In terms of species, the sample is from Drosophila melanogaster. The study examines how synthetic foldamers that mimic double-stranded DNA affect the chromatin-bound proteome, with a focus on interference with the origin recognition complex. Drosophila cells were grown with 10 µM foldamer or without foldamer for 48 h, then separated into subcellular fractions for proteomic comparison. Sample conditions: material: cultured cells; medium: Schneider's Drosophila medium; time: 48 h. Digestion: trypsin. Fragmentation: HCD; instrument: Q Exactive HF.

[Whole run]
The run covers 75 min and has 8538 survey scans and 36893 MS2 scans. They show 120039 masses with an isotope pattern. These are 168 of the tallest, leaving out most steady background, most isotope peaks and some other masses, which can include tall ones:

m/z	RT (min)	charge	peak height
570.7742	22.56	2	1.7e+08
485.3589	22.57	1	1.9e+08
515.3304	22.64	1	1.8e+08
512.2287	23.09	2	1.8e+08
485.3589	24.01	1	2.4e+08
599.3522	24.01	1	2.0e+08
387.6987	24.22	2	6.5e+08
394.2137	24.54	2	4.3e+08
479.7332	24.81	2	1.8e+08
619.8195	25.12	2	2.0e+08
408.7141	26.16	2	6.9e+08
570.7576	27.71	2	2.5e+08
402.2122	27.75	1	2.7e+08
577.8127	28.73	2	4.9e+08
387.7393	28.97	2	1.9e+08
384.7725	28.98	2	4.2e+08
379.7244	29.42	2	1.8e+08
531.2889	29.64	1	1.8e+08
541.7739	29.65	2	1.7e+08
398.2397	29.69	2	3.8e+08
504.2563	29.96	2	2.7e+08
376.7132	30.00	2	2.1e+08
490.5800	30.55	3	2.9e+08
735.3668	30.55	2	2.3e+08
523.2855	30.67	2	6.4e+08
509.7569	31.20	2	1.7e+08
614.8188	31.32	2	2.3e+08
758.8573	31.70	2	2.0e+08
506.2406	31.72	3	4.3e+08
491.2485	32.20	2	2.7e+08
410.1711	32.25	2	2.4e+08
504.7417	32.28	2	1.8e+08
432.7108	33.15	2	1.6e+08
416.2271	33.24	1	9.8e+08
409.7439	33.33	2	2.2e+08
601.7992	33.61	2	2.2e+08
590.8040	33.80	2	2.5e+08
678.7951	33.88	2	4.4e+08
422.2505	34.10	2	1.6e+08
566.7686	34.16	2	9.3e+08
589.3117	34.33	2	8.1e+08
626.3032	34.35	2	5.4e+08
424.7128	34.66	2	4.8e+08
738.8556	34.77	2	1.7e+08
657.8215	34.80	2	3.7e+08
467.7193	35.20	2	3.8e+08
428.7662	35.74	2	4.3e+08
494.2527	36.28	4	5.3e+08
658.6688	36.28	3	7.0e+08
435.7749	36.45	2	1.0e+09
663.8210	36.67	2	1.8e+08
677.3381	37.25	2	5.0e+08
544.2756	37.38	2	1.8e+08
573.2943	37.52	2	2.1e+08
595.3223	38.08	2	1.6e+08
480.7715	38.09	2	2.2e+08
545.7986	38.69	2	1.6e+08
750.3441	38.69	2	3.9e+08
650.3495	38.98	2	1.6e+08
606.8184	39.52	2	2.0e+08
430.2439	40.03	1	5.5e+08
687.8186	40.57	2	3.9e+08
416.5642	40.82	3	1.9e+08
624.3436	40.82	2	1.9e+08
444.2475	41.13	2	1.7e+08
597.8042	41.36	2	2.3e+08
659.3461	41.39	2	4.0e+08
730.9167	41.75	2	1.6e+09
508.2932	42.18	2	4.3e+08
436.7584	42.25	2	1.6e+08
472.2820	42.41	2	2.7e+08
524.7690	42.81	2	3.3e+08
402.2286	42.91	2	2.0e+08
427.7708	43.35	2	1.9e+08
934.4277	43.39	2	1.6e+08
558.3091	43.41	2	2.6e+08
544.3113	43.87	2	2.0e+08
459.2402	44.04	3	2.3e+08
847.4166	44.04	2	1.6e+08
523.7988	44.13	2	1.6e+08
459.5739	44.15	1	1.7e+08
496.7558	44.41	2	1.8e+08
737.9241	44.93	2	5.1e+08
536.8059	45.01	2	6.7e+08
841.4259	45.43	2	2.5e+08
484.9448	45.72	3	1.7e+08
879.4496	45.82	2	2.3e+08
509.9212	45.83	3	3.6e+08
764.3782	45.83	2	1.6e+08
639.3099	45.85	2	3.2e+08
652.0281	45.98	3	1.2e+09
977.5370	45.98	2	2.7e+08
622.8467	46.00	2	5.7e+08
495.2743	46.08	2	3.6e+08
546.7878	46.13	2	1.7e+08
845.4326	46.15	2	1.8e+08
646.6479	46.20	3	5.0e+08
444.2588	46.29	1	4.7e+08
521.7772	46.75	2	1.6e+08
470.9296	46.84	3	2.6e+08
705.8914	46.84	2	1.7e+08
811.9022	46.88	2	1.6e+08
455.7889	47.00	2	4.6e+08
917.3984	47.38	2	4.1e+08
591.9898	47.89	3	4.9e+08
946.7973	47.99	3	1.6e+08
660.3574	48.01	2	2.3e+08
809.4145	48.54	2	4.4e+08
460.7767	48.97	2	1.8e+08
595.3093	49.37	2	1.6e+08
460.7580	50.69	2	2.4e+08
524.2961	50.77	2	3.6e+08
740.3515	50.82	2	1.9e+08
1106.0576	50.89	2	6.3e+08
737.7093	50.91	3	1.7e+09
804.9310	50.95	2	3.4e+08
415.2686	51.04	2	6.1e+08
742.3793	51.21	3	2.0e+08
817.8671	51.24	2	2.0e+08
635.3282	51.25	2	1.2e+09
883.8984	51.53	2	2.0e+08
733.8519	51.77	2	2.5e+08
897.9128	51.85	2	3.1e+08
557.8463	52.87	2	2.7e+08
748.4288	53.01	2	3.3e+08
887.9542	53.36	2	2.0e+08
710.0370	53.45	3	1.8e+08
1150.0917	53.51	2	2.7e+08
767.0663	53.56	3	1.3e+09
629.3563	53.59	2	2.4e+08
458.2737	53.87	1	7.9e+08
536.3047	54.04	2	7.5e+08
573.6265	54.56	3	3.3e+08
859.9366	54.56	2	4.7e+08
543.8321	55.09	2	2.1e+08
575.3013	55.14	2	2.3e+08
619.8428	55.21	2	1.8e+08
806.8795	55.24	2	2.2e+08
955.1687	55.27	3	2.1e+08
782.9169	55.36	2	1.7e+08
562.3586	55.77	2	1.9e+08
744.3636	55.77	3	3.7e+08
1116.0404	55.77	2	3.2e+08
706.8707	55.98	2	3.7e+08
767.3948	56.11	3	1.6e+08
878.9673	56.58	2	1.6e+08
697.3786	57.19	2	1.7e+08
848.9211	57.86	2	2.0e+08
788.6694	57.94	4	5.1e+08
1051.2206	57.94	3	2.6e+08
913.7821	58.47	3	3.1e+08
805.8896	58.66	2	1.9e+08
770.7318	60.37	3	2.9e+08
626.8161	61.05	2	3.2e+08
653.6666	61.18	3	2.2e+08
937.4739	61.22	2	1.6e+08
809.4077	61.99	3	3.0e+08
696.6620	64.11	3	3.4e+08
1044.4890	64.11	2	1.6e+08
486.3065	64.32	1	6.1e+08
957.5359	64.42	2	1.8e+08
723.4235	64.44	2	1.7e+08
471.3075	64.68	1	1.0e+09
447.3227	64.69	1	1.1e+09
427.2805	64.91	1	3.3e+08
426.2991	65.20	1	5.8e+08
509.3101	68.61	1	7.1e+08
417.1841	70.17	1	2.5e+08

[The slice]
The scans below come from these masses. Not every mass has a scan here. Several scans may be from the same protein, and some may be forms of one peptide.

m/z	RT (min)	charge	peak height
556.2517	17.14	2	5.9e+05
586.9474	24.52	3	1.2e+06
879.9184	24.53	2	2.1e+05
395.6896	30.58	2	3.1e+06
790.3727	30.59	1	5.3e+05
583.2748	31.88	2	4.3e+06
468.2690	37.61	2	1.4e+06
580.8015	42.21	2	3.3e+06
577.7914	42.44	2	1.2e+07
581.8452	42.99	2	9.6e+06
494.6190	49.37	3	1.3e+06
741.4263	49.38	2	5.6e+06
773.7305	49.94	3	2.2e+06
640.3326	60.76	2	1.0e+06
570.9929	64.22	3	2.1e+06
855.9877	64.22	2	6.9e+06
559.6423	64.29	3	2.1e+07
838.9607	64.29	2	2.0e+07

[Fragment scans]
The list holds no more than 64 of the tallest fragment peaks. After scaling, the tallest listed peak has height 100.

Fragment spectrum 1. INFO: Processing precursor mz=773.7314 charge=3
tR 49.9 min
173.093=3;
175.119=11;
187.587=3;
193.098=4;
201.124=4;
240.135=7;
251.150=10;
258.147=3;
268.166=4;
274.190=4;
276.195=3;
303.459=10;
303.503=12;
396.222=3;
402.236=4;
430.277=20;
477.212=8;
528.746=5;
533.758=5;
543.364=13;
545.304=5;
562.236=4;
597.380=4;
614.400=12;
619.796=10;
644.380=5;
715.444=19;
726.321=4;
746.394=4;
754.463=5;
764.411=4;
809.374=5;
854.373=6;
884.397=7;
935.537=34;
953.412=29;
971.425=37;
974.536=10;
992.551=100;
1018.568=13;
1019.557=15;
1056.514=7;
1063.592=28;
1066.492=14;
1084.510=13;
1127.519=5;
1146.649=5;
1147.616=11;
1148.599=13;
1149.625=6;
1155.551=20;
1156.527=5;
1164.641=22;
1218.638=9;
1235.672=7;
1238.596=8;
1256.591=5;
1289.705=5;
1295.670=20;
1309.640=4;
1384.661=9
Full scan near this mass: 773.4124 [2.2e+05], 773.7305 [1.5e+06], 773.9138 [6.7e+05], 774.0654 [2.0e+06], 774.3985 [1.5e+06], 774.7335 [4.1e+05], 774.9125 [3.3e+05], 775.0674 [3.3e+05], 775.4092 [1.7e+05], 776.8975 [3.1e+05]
Fragment ions:
* 173.093 = internal AT
* 175.119 = y1
* 201.124 = internal SL
* 240.135 = internal GSL-H2O
* 258.147 = internal GSL
* 274.190 = y2
* 430.277 = y4
* 477.212 = b9-H2O++
* 533.758 = b10-H2O++
* 543.364 = y5
* 597.380 = y6-NH3
* 614.400 = y6
* 619.796 = b12-H2O++
* 715.444 = y7
* 726.321 = b6
* 754.463 = y8-H2O
* 809.374 = b7-H2O
* 884.397 = b8
* 935.537 = y9
* 953.412 = b9-H2O
* 971.425 = b9
* 974.536 = y10-H2O
* 992.551 = y10
* 1056.514 = a10
* 1063.592 = y11
* 1066.492 = b10-H2O
* 1084.510 = b10
* 1146.649 = y12-H2O
* 1147.616 = y12-NH3
* 1155.551 = b11
* 1164.641 = y12
* 1218.638 = y13-NH3
* 1235.672 = y13
* 1238.596 = b12-H2O
* 1256.591 = b12
* 1309.640 = b13-H2O
* 1384.661 = b14
Match: VLTHC[+58.0055]NTGSLATAGYGTALGVVR, highly likely, 90%

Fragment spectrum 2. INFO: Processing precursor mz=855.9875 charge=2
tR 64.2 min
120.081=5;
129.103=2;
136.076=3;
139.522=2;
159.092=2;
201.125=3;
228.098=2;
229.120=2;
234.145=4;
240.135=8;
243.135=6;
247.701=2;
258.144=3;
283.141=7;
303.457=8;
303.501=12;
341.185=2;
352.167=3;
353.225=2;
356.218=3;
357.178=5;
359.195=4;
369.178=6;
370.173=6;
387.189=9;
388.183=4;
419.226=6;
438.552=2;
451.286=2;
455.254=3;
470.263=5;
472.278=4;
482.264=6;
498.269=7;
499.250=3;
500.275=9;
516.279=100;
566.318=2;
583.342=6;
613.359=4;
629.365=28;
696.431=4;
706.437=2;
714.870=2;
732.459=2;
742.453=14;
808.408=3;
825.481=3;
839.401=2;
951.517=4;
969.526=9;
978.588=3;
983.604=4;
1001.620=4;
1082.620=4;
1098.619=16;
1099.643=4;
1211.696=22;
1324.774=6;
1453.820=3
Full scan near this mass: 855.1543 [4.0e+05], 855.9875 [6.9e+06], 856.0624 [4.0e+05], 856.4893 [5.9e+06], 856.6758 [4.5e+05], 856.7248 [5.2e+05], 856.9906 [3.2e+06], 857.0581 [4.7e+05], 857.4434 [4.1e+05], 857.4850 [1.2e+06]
Fragment ions:
* 129.103 = y1-H2O
* 201.125 = internal SL
* 229.120 = internal LD
* 234.145 = y2
* 240.135 = b3-H2O
* 243.135 = internal LE
* 258.144 = b3
* 283.141 = internal PGQ
* 356.218 = internal LEI
* 357.178 = internal LDQ
* 359.195 = a4
* 369.178 = b4-H2O
* 370.173 = internal PGQS
* 387.189 = b4
* 419.226 = y4
* 470.263 = internal ILDQ
* 472.278 = a5
* 482.264 = b5-H2O
* 498.269 = y5-H2O
* 499.250 = y5-NH3
* 500.275 = b5
* 516.279 = y5
* 613.359 = b6
* 629.365 = y6
* 742.453 = y7
* 839.401 = b8-NH3
* 951.517 = b9-H2O
* 969.526 = b9
* 983.604 = y9
* 1082.620 = b10
* 1098.619 = y10
* 1211.696 = y11
* 1324.774 = y12
* 1453.820 = y13
Match: GSLEILDQLLLPGQSK, almost certain, 99%

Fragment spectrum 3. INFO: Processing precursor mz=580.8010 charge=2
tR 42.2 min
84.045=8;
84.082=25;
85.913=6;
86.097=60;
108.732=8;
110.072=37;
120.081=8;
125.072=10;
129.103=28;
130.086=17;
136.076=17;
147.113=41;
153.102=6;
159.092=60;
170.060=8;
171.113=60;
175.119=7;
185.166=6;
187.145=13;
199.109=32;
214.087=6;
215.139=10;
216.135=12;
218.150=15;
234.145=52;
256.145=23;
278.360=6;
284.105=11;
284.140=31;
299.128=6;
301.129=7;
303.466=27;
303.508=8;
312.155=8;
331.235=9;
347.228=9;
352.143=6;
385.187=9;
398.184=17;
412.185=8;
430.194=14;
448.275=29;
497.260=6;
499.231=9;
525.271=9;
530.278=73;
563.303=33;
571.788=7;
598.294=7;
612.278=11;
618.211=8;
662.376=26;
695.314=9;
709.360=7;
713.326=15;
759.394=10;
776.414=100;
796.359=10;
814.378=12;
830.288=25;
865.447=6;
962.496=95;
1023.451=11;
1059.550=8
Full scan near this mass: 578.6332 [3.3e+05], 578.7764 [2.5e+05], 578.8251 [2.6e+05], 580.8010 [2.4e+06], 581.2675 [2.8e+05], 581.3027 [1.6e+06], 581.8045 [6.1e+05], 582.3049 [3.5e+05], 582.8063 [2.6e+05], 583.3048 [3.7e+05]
Fragment ions:
* 84.082 = K-NH3 immonium
* 86.097 = L/I immonium
* 129.103 = y1-H2O
* 130.086 = y1-NH3
* 147.113 = y1
* 159.092 = W immonium
* 171.113 = a2
* 187.145 = internal TI-CO
* 199.109 = b2
* 215.139 = internal TI
* 216.135 = y2-H2O
* 234.145 = y2
* 256.145 = internal PW-CO
* 284.140 = internal PW
* 301.129 = internal WN
* 347.228 = y3
* 385.187 = b3
* 398.184 = internal PWN
* 430.194 = internal NVDT
* 448.275 = y4
* 499.231 = b4
* 530.278 = y9++
* 563.303 = y5
* 598.294 = b5
* 612.278 = internal PWNVD
* 662.376 = y6
* 695.314 = b6-H2O
* 713.326 = b6
* 759.394 = y7-NH3
* 776.414 = y7
* 796.359 = b7-H2O
* 814.378 = b7
* 962.496 = y8
* 1059.550 = y9
Match: TPWNVDTISK, almost certain, 99%

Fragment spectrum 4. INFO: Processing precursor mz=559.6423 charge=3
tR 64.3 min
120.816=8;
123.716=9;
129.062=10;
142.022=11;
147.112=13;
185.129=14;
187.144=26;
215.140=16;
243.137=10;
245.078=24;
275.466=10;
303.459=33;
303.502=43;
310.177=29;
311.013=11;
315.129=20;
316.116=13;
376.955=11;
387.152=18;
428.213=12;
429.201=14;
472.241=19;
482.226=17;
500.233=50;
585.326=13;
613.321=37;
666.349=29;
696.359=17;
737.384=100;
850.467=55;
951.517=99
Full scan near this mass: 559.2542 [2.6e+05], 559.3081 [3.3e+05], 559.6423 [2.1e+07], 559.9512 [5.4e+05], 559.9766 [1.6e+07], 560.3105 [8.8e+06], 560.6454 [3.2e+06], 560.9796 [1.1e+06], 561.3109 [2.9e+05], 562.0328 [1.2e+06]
Fragment ions:
* 147.112 = y1
* 185.129 = b2
* 187.144 = internal IT-CO
* 215.140 = internal IT
* 243.137 = internal EL
* 245.078 = internal DE
* 310.177 = y2
* 315.129 = internal ANE
* 316.116 = internal ADE
* 387.152 = internal AADE
* 428.213 = internal LANE
* 429.201 = internal ADEL
* 472.241 = a5
* 482.226 = b5-H2O
* 500.233 = b5
* 585.326 = a6
* 613.321 = b6
* 666.349 = y5
* 737.384 = y6
* 850.467 = y7
* 951.517 = y8
Match: IAADELITLANELYK, almost certain, 99%

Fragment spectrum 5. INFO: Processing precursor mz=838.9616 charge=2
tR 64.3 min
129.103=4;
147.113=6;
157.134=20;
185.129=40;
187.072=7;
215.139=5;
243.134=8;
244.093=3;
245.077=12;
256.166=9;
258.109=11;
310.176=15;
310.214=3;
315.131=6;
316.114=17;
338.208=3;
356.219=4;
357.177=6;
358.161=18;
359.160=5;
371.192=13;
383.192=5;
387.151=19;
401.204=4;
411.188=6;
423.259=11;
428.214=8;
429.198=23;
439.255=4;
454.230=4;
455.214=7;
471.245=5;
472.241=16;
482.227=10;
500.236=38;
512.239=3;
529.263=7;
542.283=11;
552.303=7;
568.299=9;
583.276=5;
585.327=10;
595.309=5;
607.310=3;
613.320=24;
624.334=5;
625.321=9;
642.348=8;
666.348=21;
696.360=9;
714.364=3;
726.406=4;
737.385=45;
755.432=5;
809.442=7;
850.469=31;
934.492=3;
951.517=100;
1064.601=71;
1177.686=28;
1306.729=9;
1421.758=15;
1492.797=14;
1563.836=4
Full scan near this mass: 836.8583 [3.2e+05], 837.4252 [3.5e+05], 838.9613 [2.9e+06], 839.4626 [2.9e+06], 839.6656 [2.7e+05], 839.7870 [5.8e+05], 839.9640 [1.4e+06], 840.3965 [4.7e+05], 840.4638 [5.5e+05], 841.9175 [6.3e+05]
Same neutral mass as scan 4, in a different charge state and at about the same time. Shared peaks include scan 4's b5, b6, y1, y2, y5, y6, y7 and y8.
Fragment ions:
* 129.103 = y1-H2O
* 147.113 = y1
* 157.134 = a2
* 185.129 = b2
* 187.072 = internal AD
* 215.139 = internal IT
* 243.134 = internal EL
* 244.093 = internal NE
* 245.077 = internal DE
* 256.166 = b3
* 258.109 = internal AAD
* 310.176 = y2
* 315.131 = internal ANE
* 316.114 = internal ADE
* 338.208 = internal ELI-H2O
* 356.219 = internal ELI
* 357.177 = internal NEL
* 358.161 = internal DEL
* 371.192 = b4
* 387.151 = internal AADE
* 423.259 = y3
* 428.214 = internal LANE
* 429.198 = internal ADEL
* 471.245 = internal DELI
* 472.241 = a5
* 482.227 = b5-H2O
* 500.236 = b5
* 552.303 = y4
* 585.327 = a6
* 595.309 = b6-H2O
* 613.320 = b6
* 666.348 = y5
* 726.406 = b7
* 737.385 = y6
* 809.442 = b8-H2O
* 850.469 = y7
* 934.492 = y8-NH3
* 951.517 = y8
* 1064.601 = y9
* 1177.686 = y10
* 1306.729 = y11
* 1421.758 = y12
* 1492.797 = y13
* 1563.836 = y14
Match: IAADELITLANELYK, almost certain, 99%

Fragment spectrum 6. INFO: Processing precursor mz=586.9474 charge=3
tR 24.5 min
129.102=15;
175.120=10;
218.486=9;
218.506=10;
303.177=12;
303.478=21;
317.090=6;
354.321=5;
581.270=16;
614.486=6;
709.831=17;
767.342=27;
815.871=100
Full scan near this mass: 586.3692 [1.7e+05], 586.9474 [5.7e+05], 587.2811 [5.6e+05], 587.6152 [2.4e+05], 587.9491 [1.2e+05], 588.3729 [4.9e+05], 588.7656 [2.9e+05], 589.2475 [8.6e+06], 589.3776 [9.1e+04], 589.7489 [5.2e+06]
Fragment ions:
* 175.120 = y1
* 303.177 = y2
* 581.270 = precursor-NH3+++
* 709.831 = y11++
* 767.342 = y12++
* 815.871 = y13++
Match: KPDENLSEEEREQR, highly likely, 90%

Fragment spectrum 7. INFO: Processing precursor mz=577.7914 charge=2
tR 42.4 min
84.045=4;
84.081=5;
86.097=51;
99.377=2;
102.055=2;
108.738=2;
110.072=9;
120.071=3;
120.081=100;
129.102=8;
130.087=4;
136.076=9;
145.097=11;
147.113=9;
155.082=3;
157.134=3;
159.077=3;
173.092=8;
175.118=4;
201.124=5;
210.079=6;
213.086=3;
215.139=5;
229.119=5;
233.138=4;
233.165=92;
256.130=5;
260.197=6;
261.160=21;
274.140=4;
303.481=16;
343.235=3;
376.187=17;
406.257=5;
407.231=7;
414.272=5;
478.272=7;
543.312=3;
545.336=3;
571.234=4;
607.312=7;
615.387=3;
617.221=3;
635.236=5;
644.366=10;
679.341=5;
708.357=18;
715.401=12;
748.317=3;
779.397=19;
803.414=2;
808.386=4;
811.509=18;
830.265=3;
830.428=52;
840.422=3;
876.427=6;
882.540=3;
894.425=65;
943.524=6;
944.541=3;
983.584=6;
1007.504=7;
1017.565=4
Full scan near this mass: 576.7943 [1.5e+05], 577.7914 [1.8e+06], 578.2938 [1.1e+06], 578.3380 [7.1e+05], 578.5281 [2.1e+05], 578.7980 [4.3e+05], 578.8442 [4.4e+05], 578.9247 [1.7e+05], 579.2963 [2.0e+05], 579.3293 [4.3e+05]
Fragment ions:
* 84.045 = E-H2O immonium
* 84.081 = K-NH3 immonium
* 86.097 = L/I immonium
* 102.055 = E immonium
* 120.081 = F immonium
* 129.102 = y1-H2O
* 130.087 = y1-NH3
* 145.097 = internal AT-CO
* 147.113 = y1
* 155.082 = internal AT-H2O
* 173.092 = internal AT
* 201.124 = internal LD-CO
* 229.119 = internal LD
* 233.165 = a2
* 260.197 = y2
* 261.160 = b2
* 343.235 = y3-CH4SO
* 376.187 = b3
* 407.231 = y3
* 414.272 = y4-CH4SO
* 478.272 = y4
* 543.312 = y5-CH4SO
* 607.312 = y5
* 644.366 = y6-CH4SO
* 708.357 = y6
* 715.401 = y7-CH4SO
* 779.397 = y7
* 830.428 = y8-CH4SO
* 894.425 = y8
* 1007.504 = y9
Match: FLDATEAM(ox)LK, almost certain, 99%

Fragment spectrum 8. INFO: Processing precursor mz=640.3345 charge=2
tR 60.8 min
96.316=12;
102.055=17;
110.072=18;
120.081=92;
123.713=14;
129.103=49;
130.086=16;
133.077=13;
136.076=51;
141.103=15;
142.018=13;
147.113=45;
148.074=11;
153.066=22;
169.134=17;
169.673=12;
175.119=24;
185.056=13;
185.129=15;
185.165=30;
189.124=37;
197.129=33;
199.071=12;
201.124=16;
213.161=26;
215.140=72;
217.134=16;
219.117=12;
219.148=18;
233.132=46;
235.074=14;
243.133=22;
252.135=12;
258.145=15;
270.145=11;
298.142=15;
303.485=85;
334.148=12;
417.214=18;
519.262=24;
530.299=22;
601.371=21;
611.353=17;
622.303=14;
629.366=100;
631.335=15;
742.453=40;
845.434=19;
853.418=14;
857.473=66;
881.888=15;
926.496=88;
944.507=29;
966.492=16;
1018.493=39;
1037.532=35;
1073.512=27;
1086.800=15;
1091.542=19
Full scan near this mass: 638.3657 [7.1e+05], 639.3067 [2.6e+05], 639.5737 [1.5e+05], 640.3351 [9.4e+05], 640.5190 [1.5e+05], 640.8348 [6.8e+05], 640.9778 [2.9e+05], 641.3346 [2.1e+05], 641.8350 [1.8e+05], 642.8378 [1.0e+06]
Fragment ions:
* 120.081 = F immonium
* 189.124 = y2
* 217.134 = a2
* 252.135 = internal PAT-H2O
* 270.145 = internal PAT
* 417.214 = b4
* 530.299 = b5
* 601.371 = a6
* 611.353 = b6-H2O
* 629.366 = b6
* 631.335 = precursor-H2O++
* 742.453 = b7
* 845.434 = y8-H2O
* 857.473 = b8
* 926.496 = b9-H2O
* 944.507 = b9
* 1091.542 = b10
Match: FPATLVLDSM(ox)VA, almost certain, 99%

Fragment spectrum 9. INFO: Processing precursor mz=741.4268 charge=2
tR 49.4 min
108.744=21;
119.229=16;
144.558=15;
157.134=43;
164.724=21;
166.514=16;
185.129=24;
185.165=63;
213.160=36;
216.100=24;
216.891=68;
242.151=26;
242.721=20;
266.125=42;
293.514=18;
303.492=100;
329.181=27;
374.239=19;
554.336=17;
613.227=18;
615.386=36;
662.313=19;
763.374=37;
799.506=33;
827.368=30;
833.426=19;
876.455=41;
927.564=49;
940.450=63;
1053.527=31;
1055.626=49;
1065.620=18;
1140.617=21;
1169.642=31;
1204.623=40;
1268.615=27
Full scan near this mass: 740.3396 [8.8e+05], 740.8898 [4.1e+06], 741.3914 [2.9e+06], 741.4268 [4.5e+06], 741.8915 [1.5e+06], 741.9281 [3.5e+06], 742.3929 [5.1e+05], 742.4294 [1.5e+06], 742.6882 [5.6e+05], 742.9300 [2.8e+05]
Fragment ions:
* 157.134 = a2
* 185.129 = b2
* 242.151 = b3
* 374.239 = y4
* 615.386 = y6
* 799.506 = y8
* 927.564 = y9
* 1055.626 = y11
Match: AIGANGAQAILQGVAK, almost certain, 99%

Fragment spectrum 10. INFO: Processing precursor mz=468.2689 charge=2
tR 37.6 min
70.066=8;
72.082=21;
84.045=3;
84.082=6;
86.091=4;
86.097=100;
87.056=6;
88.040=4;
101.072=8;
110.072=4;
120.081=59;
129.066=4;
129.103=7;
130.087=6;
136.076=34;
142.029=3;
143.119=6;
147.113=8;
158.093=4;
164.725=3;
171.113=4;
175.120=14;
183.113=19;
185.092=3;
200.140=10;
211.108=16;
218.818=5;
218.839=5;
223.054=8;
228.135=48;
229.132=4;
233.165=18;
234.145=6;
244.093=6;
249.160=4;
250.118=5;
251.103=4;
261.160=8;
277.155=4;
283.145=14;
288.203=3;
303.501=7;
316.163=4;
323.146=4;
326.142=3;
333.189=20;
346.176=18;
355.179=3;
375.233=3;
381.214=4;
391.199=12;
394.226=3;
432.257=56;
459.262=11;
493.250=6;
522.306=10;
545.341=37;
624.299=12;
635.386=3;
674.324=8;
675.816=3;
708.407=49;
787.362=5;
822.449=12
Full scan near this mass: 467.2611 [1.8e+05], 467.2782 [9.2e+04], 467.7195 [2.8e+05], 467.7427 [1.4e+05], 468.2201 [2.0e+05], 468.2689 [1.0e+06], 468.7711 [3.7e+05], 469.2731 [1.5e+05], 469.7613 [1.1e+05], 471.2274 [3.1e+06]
Fragment ions:
* 72.082 = V immonium
* 86.097 = L/I immonium
* 87.056 = N immonium
* 136.076 = Y immonium
* 158.093 = y1-NH3
* 175.120 = y1
* 200.140 = a2
* 211.108 = b2-NH3
* 228.135 = b2
* 229.132 = y2-NH3
* 249.160 = internal YL-CO
* 277.155 = internal YL
* 316.163 = y3-NH3
* 333.189 = y3
* 391.199 = b3
* 432.257 = y4
* 459.262 = precursor-H2O++
* 545.341 = y5
* 708.407 = y6
* 822.449 = y7
Match: LNYLVSAR, almost certain, 99%

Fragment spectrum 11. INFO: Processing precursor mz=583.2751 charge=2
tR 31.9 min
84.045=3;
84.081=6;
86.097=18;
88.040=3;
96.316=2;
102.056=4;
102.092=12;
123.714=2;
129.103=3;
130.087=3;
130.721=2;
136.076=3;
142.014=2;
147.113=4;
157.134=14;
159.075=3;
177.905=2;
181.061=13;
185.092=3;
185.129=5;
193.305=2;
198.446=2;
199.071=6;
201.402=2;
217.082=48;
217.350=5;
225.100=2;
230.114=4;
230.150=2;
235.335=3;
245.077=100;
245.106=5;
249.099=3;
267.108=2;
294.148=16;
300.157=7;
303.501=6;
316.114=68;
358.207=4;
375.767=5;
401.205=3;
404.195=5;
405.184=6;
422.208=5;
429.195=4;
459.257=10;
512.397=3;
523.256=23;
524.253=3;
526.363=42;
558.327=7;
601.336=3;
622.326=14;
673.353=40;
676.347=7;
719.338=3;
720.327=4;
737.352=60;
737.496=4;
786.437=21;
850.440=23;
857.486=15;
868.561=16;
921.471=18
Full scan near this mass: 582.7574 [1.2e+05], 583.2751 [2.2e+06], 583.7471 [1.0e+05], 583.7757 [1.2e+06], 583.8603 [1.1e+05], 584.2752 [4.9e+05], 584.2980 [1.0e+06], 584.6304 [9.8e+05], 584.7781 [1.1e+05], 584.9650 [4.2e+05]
Fragment ions:
* 84.045 = E-H2O immonium
* 84.081 = K-NH3 immonium
* 86.097 = L/I immonium
* 88.040 = a1
* 102.056 = E immonium
* 129.103 = y1-H2O
* 130.087 = y1-NH3
* 147.113 = y1
* 157.134 = internal AI-CO
* 185.129 = internal AI
* 217.082 = a2
* 230.114 = internal TQ
* 230.150 = y2-CH4SO
* 245.077 = b2
* 294.148 = y2
* 300.157 = internal AID
* 316.114 = b3
* 358.207 = y3-CH4SO
* 401.205 = a4
* 404.195 = y3-H2O
* 405.184 = y3-NH3
* 422.208 = y3
* 429.195 = b4
* 459.257 = y4-CH4SO
* 523.256 = y4
* 558.327 = y5-CH4SO
* 622.326 = y5
* 673.353 = y6-CH4SO
* 719.338 = y6-H2O
* 720.327 = y6-NH3
* 737.352 = y6
* 786.437 = y7-CH4SO
* 850.440 = y7
* 921.471 = y8
Match: DEAIDVTQM(ox)K, almost certain, 99%

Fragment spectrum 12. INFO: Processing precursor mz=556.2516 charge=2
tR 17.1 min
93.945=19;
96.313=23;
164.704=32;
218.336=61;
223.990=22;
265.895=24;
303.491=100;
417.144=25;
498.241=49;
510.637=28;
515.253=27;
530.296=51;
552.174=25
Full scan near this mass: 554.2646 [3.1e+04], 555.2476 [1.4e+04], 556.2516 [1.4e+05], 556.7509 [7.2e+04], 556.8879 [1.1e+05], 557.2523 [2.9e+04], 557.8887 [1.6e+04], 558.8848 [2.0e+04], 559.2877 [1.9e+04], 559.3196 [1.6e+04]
Fragment ions:
* 498.241 = y4
Match: EM(ox)THVGEHR, about even, 45%

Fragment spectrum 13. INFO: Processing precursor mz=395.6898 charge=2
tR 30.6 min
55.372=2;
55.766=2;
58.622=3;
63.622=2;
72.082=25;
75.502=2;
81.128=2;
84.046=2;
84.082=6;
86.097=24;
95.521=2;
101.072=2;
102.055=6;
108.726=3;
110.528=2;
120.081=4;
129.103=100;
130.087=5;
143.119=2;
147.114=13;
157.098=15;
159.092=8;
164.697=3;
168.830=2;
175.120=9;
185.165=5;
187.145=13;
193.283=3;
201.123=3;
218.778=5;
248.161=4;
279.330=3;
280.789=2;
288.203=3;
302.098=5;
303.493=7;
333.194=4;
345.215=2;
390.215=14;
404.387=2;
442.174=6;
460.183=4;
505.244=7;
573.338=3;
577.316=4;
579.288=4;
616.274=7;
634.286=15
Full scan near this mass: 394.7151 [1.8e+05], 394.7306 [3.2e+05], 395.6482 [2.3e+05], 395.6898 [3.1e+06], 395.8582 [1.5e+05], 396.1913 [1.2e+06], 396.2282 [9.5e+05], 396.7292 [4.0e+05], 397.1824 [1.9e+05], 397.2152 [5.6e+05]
Fragment ions:
* 72.082 = V immonium
* 84.046 = E-H2O immonium
* 84.082 = K-NH3 immonium
* 102.055 = E immonium
* 129.103 = a2
* 130.087 = y1-NH3
* 147.114 = y1
* 157.098 = b2
* 159.092 = W immonium
* 302.098 = internal EDG
* 333.194 = y2
* 390.215 = y3
* 505.244 = y4
* 616.274 = y5-H2O
* 634.286 = y5
Match: GVEDGWK, almost certain, 99%

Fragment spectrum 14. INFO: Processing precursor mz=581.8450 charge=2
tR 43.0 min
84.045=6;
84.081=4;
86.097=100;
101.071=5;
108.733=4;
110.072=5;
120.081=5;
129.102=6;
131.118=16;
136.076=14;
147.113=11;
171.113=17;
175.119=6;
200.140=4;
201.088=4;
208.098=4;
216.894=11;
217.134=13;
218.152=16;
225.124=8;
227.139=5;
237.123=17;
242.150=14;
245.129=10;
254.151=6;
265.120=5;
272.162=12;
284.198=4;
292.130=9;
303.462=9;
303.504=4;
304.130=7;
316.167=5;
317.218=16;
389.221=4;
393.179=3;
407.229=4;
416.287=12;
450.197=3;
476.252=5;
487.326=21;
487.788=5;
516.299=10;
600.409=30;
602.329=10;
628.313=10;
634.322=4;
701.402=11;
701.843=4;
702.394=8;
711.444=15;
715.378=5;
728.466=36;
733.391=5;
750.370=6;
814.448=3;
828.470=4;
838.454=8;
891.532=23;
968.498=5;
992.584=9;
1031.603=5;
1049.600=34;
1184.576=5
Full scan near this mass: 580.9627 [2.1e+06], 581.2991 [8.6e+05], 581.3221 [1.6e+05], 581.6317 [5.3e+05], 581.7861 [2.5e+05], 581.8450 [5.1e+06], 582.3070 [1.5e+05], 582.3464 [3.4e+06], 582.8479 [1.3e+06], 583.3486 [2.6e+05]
Fragment ions:
* 84.045 = Q-NH3 immonium
* 84.081 = K-NH3 immonium
* 86.097 = L/I immonium
* 101.071 = Q immonium
* 129.102 = y1-H2O
* 136.076 = Y immonium
* 147.113 = y1
* 171.113 = b2
* 200.140 = y2-H2O
* 218.152 = y2
* 237.123 = internal TY-CO
* 242.150 = internal QI
* 254.151 = b3-H2O
* 265.120 = internal TY
* 272.162 = b3
* 284.198 = internal IAV
* 292.130 = internal YQ
* 317.218 = y3
* 393.179 = internal TYQ
* 416.287 = y4
* 450.197 = internal GTYQ
* 476.252 = internal YQIA
* 487.326 = y5
* 487.788 = y9-H2O++
* 516.299 = y10-H2O++
* 600.409 = y6
* 711.444 = y7-NH3
* 728.466 = y7
* 828.470 = b8-H2O
* 891.532 = y8
* 992.584 = y9
* 1049.600 = y10
Match: IGTYQIAVVAK, almost certain, 99%

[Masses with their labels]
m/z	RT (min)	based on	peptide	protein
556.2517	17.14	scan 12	EM(ox)THVGEHR (only a guess)	CG11334, if the peptide is right
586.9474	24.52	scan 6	KPDENLSEEEREQR	Cdc37
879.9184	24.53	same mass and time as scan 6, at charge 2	KPDENLSEEEREQR	Cdc37
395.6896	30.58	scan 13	GVEDGWK	CG11334
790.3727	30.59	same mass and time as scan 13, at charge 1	GVEDGWK	CG11334
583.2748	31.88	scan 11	DEAIDVTQM(ox)K	CG11334
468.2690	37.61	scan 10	LNYLVSAR	CG11334
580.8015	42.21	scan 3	TPWNVDTISK	Cdc37
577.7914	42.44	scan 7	FLDATEAM(ox)LK	CG11334
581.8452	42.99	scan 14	IGTYQIAVVAK	CG11334
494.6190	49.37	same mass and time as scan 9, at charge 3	AIGANGAQAILQGVAK	CG11334
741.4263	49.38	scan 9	AIGANGAQAILQGVAK	CG11334
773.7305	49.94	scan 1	VLTHC[+58.0055]NTGSLATAGYGTALGVVR	CG11334
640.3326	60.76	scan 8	FPATLVLDSM(ox)VA	CG11334
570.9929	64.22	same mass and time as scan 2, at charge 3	GSLEILDQLLLPGQSK	CG11334
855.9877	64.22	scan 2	GSLEILDQLLLPGQSK	CG11334
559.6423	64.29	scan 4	IAADELITLANELYK	CG11334
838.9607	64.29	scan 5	IAADELITLANELYK	CG11334

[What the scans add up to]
- Scans 1, 2, 4, 5, 7, 8, 9, 10, 11, 13 and 14: 10 peptides of Methylthioribose-1-phosphate isomerase (CG11334, Q9V9X4). These scans cover residues 11-26, 32-38, 82-89, 97-121, 124-133, 141-156, 170-192, 227-238 and 266-276 of its 364 residues. Scan 12 may belong here too.
- Scans 3 and 6: 2 peptides of Hsp90 co-chaperone Cdc37 (Cdc37, Q24276). These scans cover residues 106-115 and 130-143 of its 389 residues.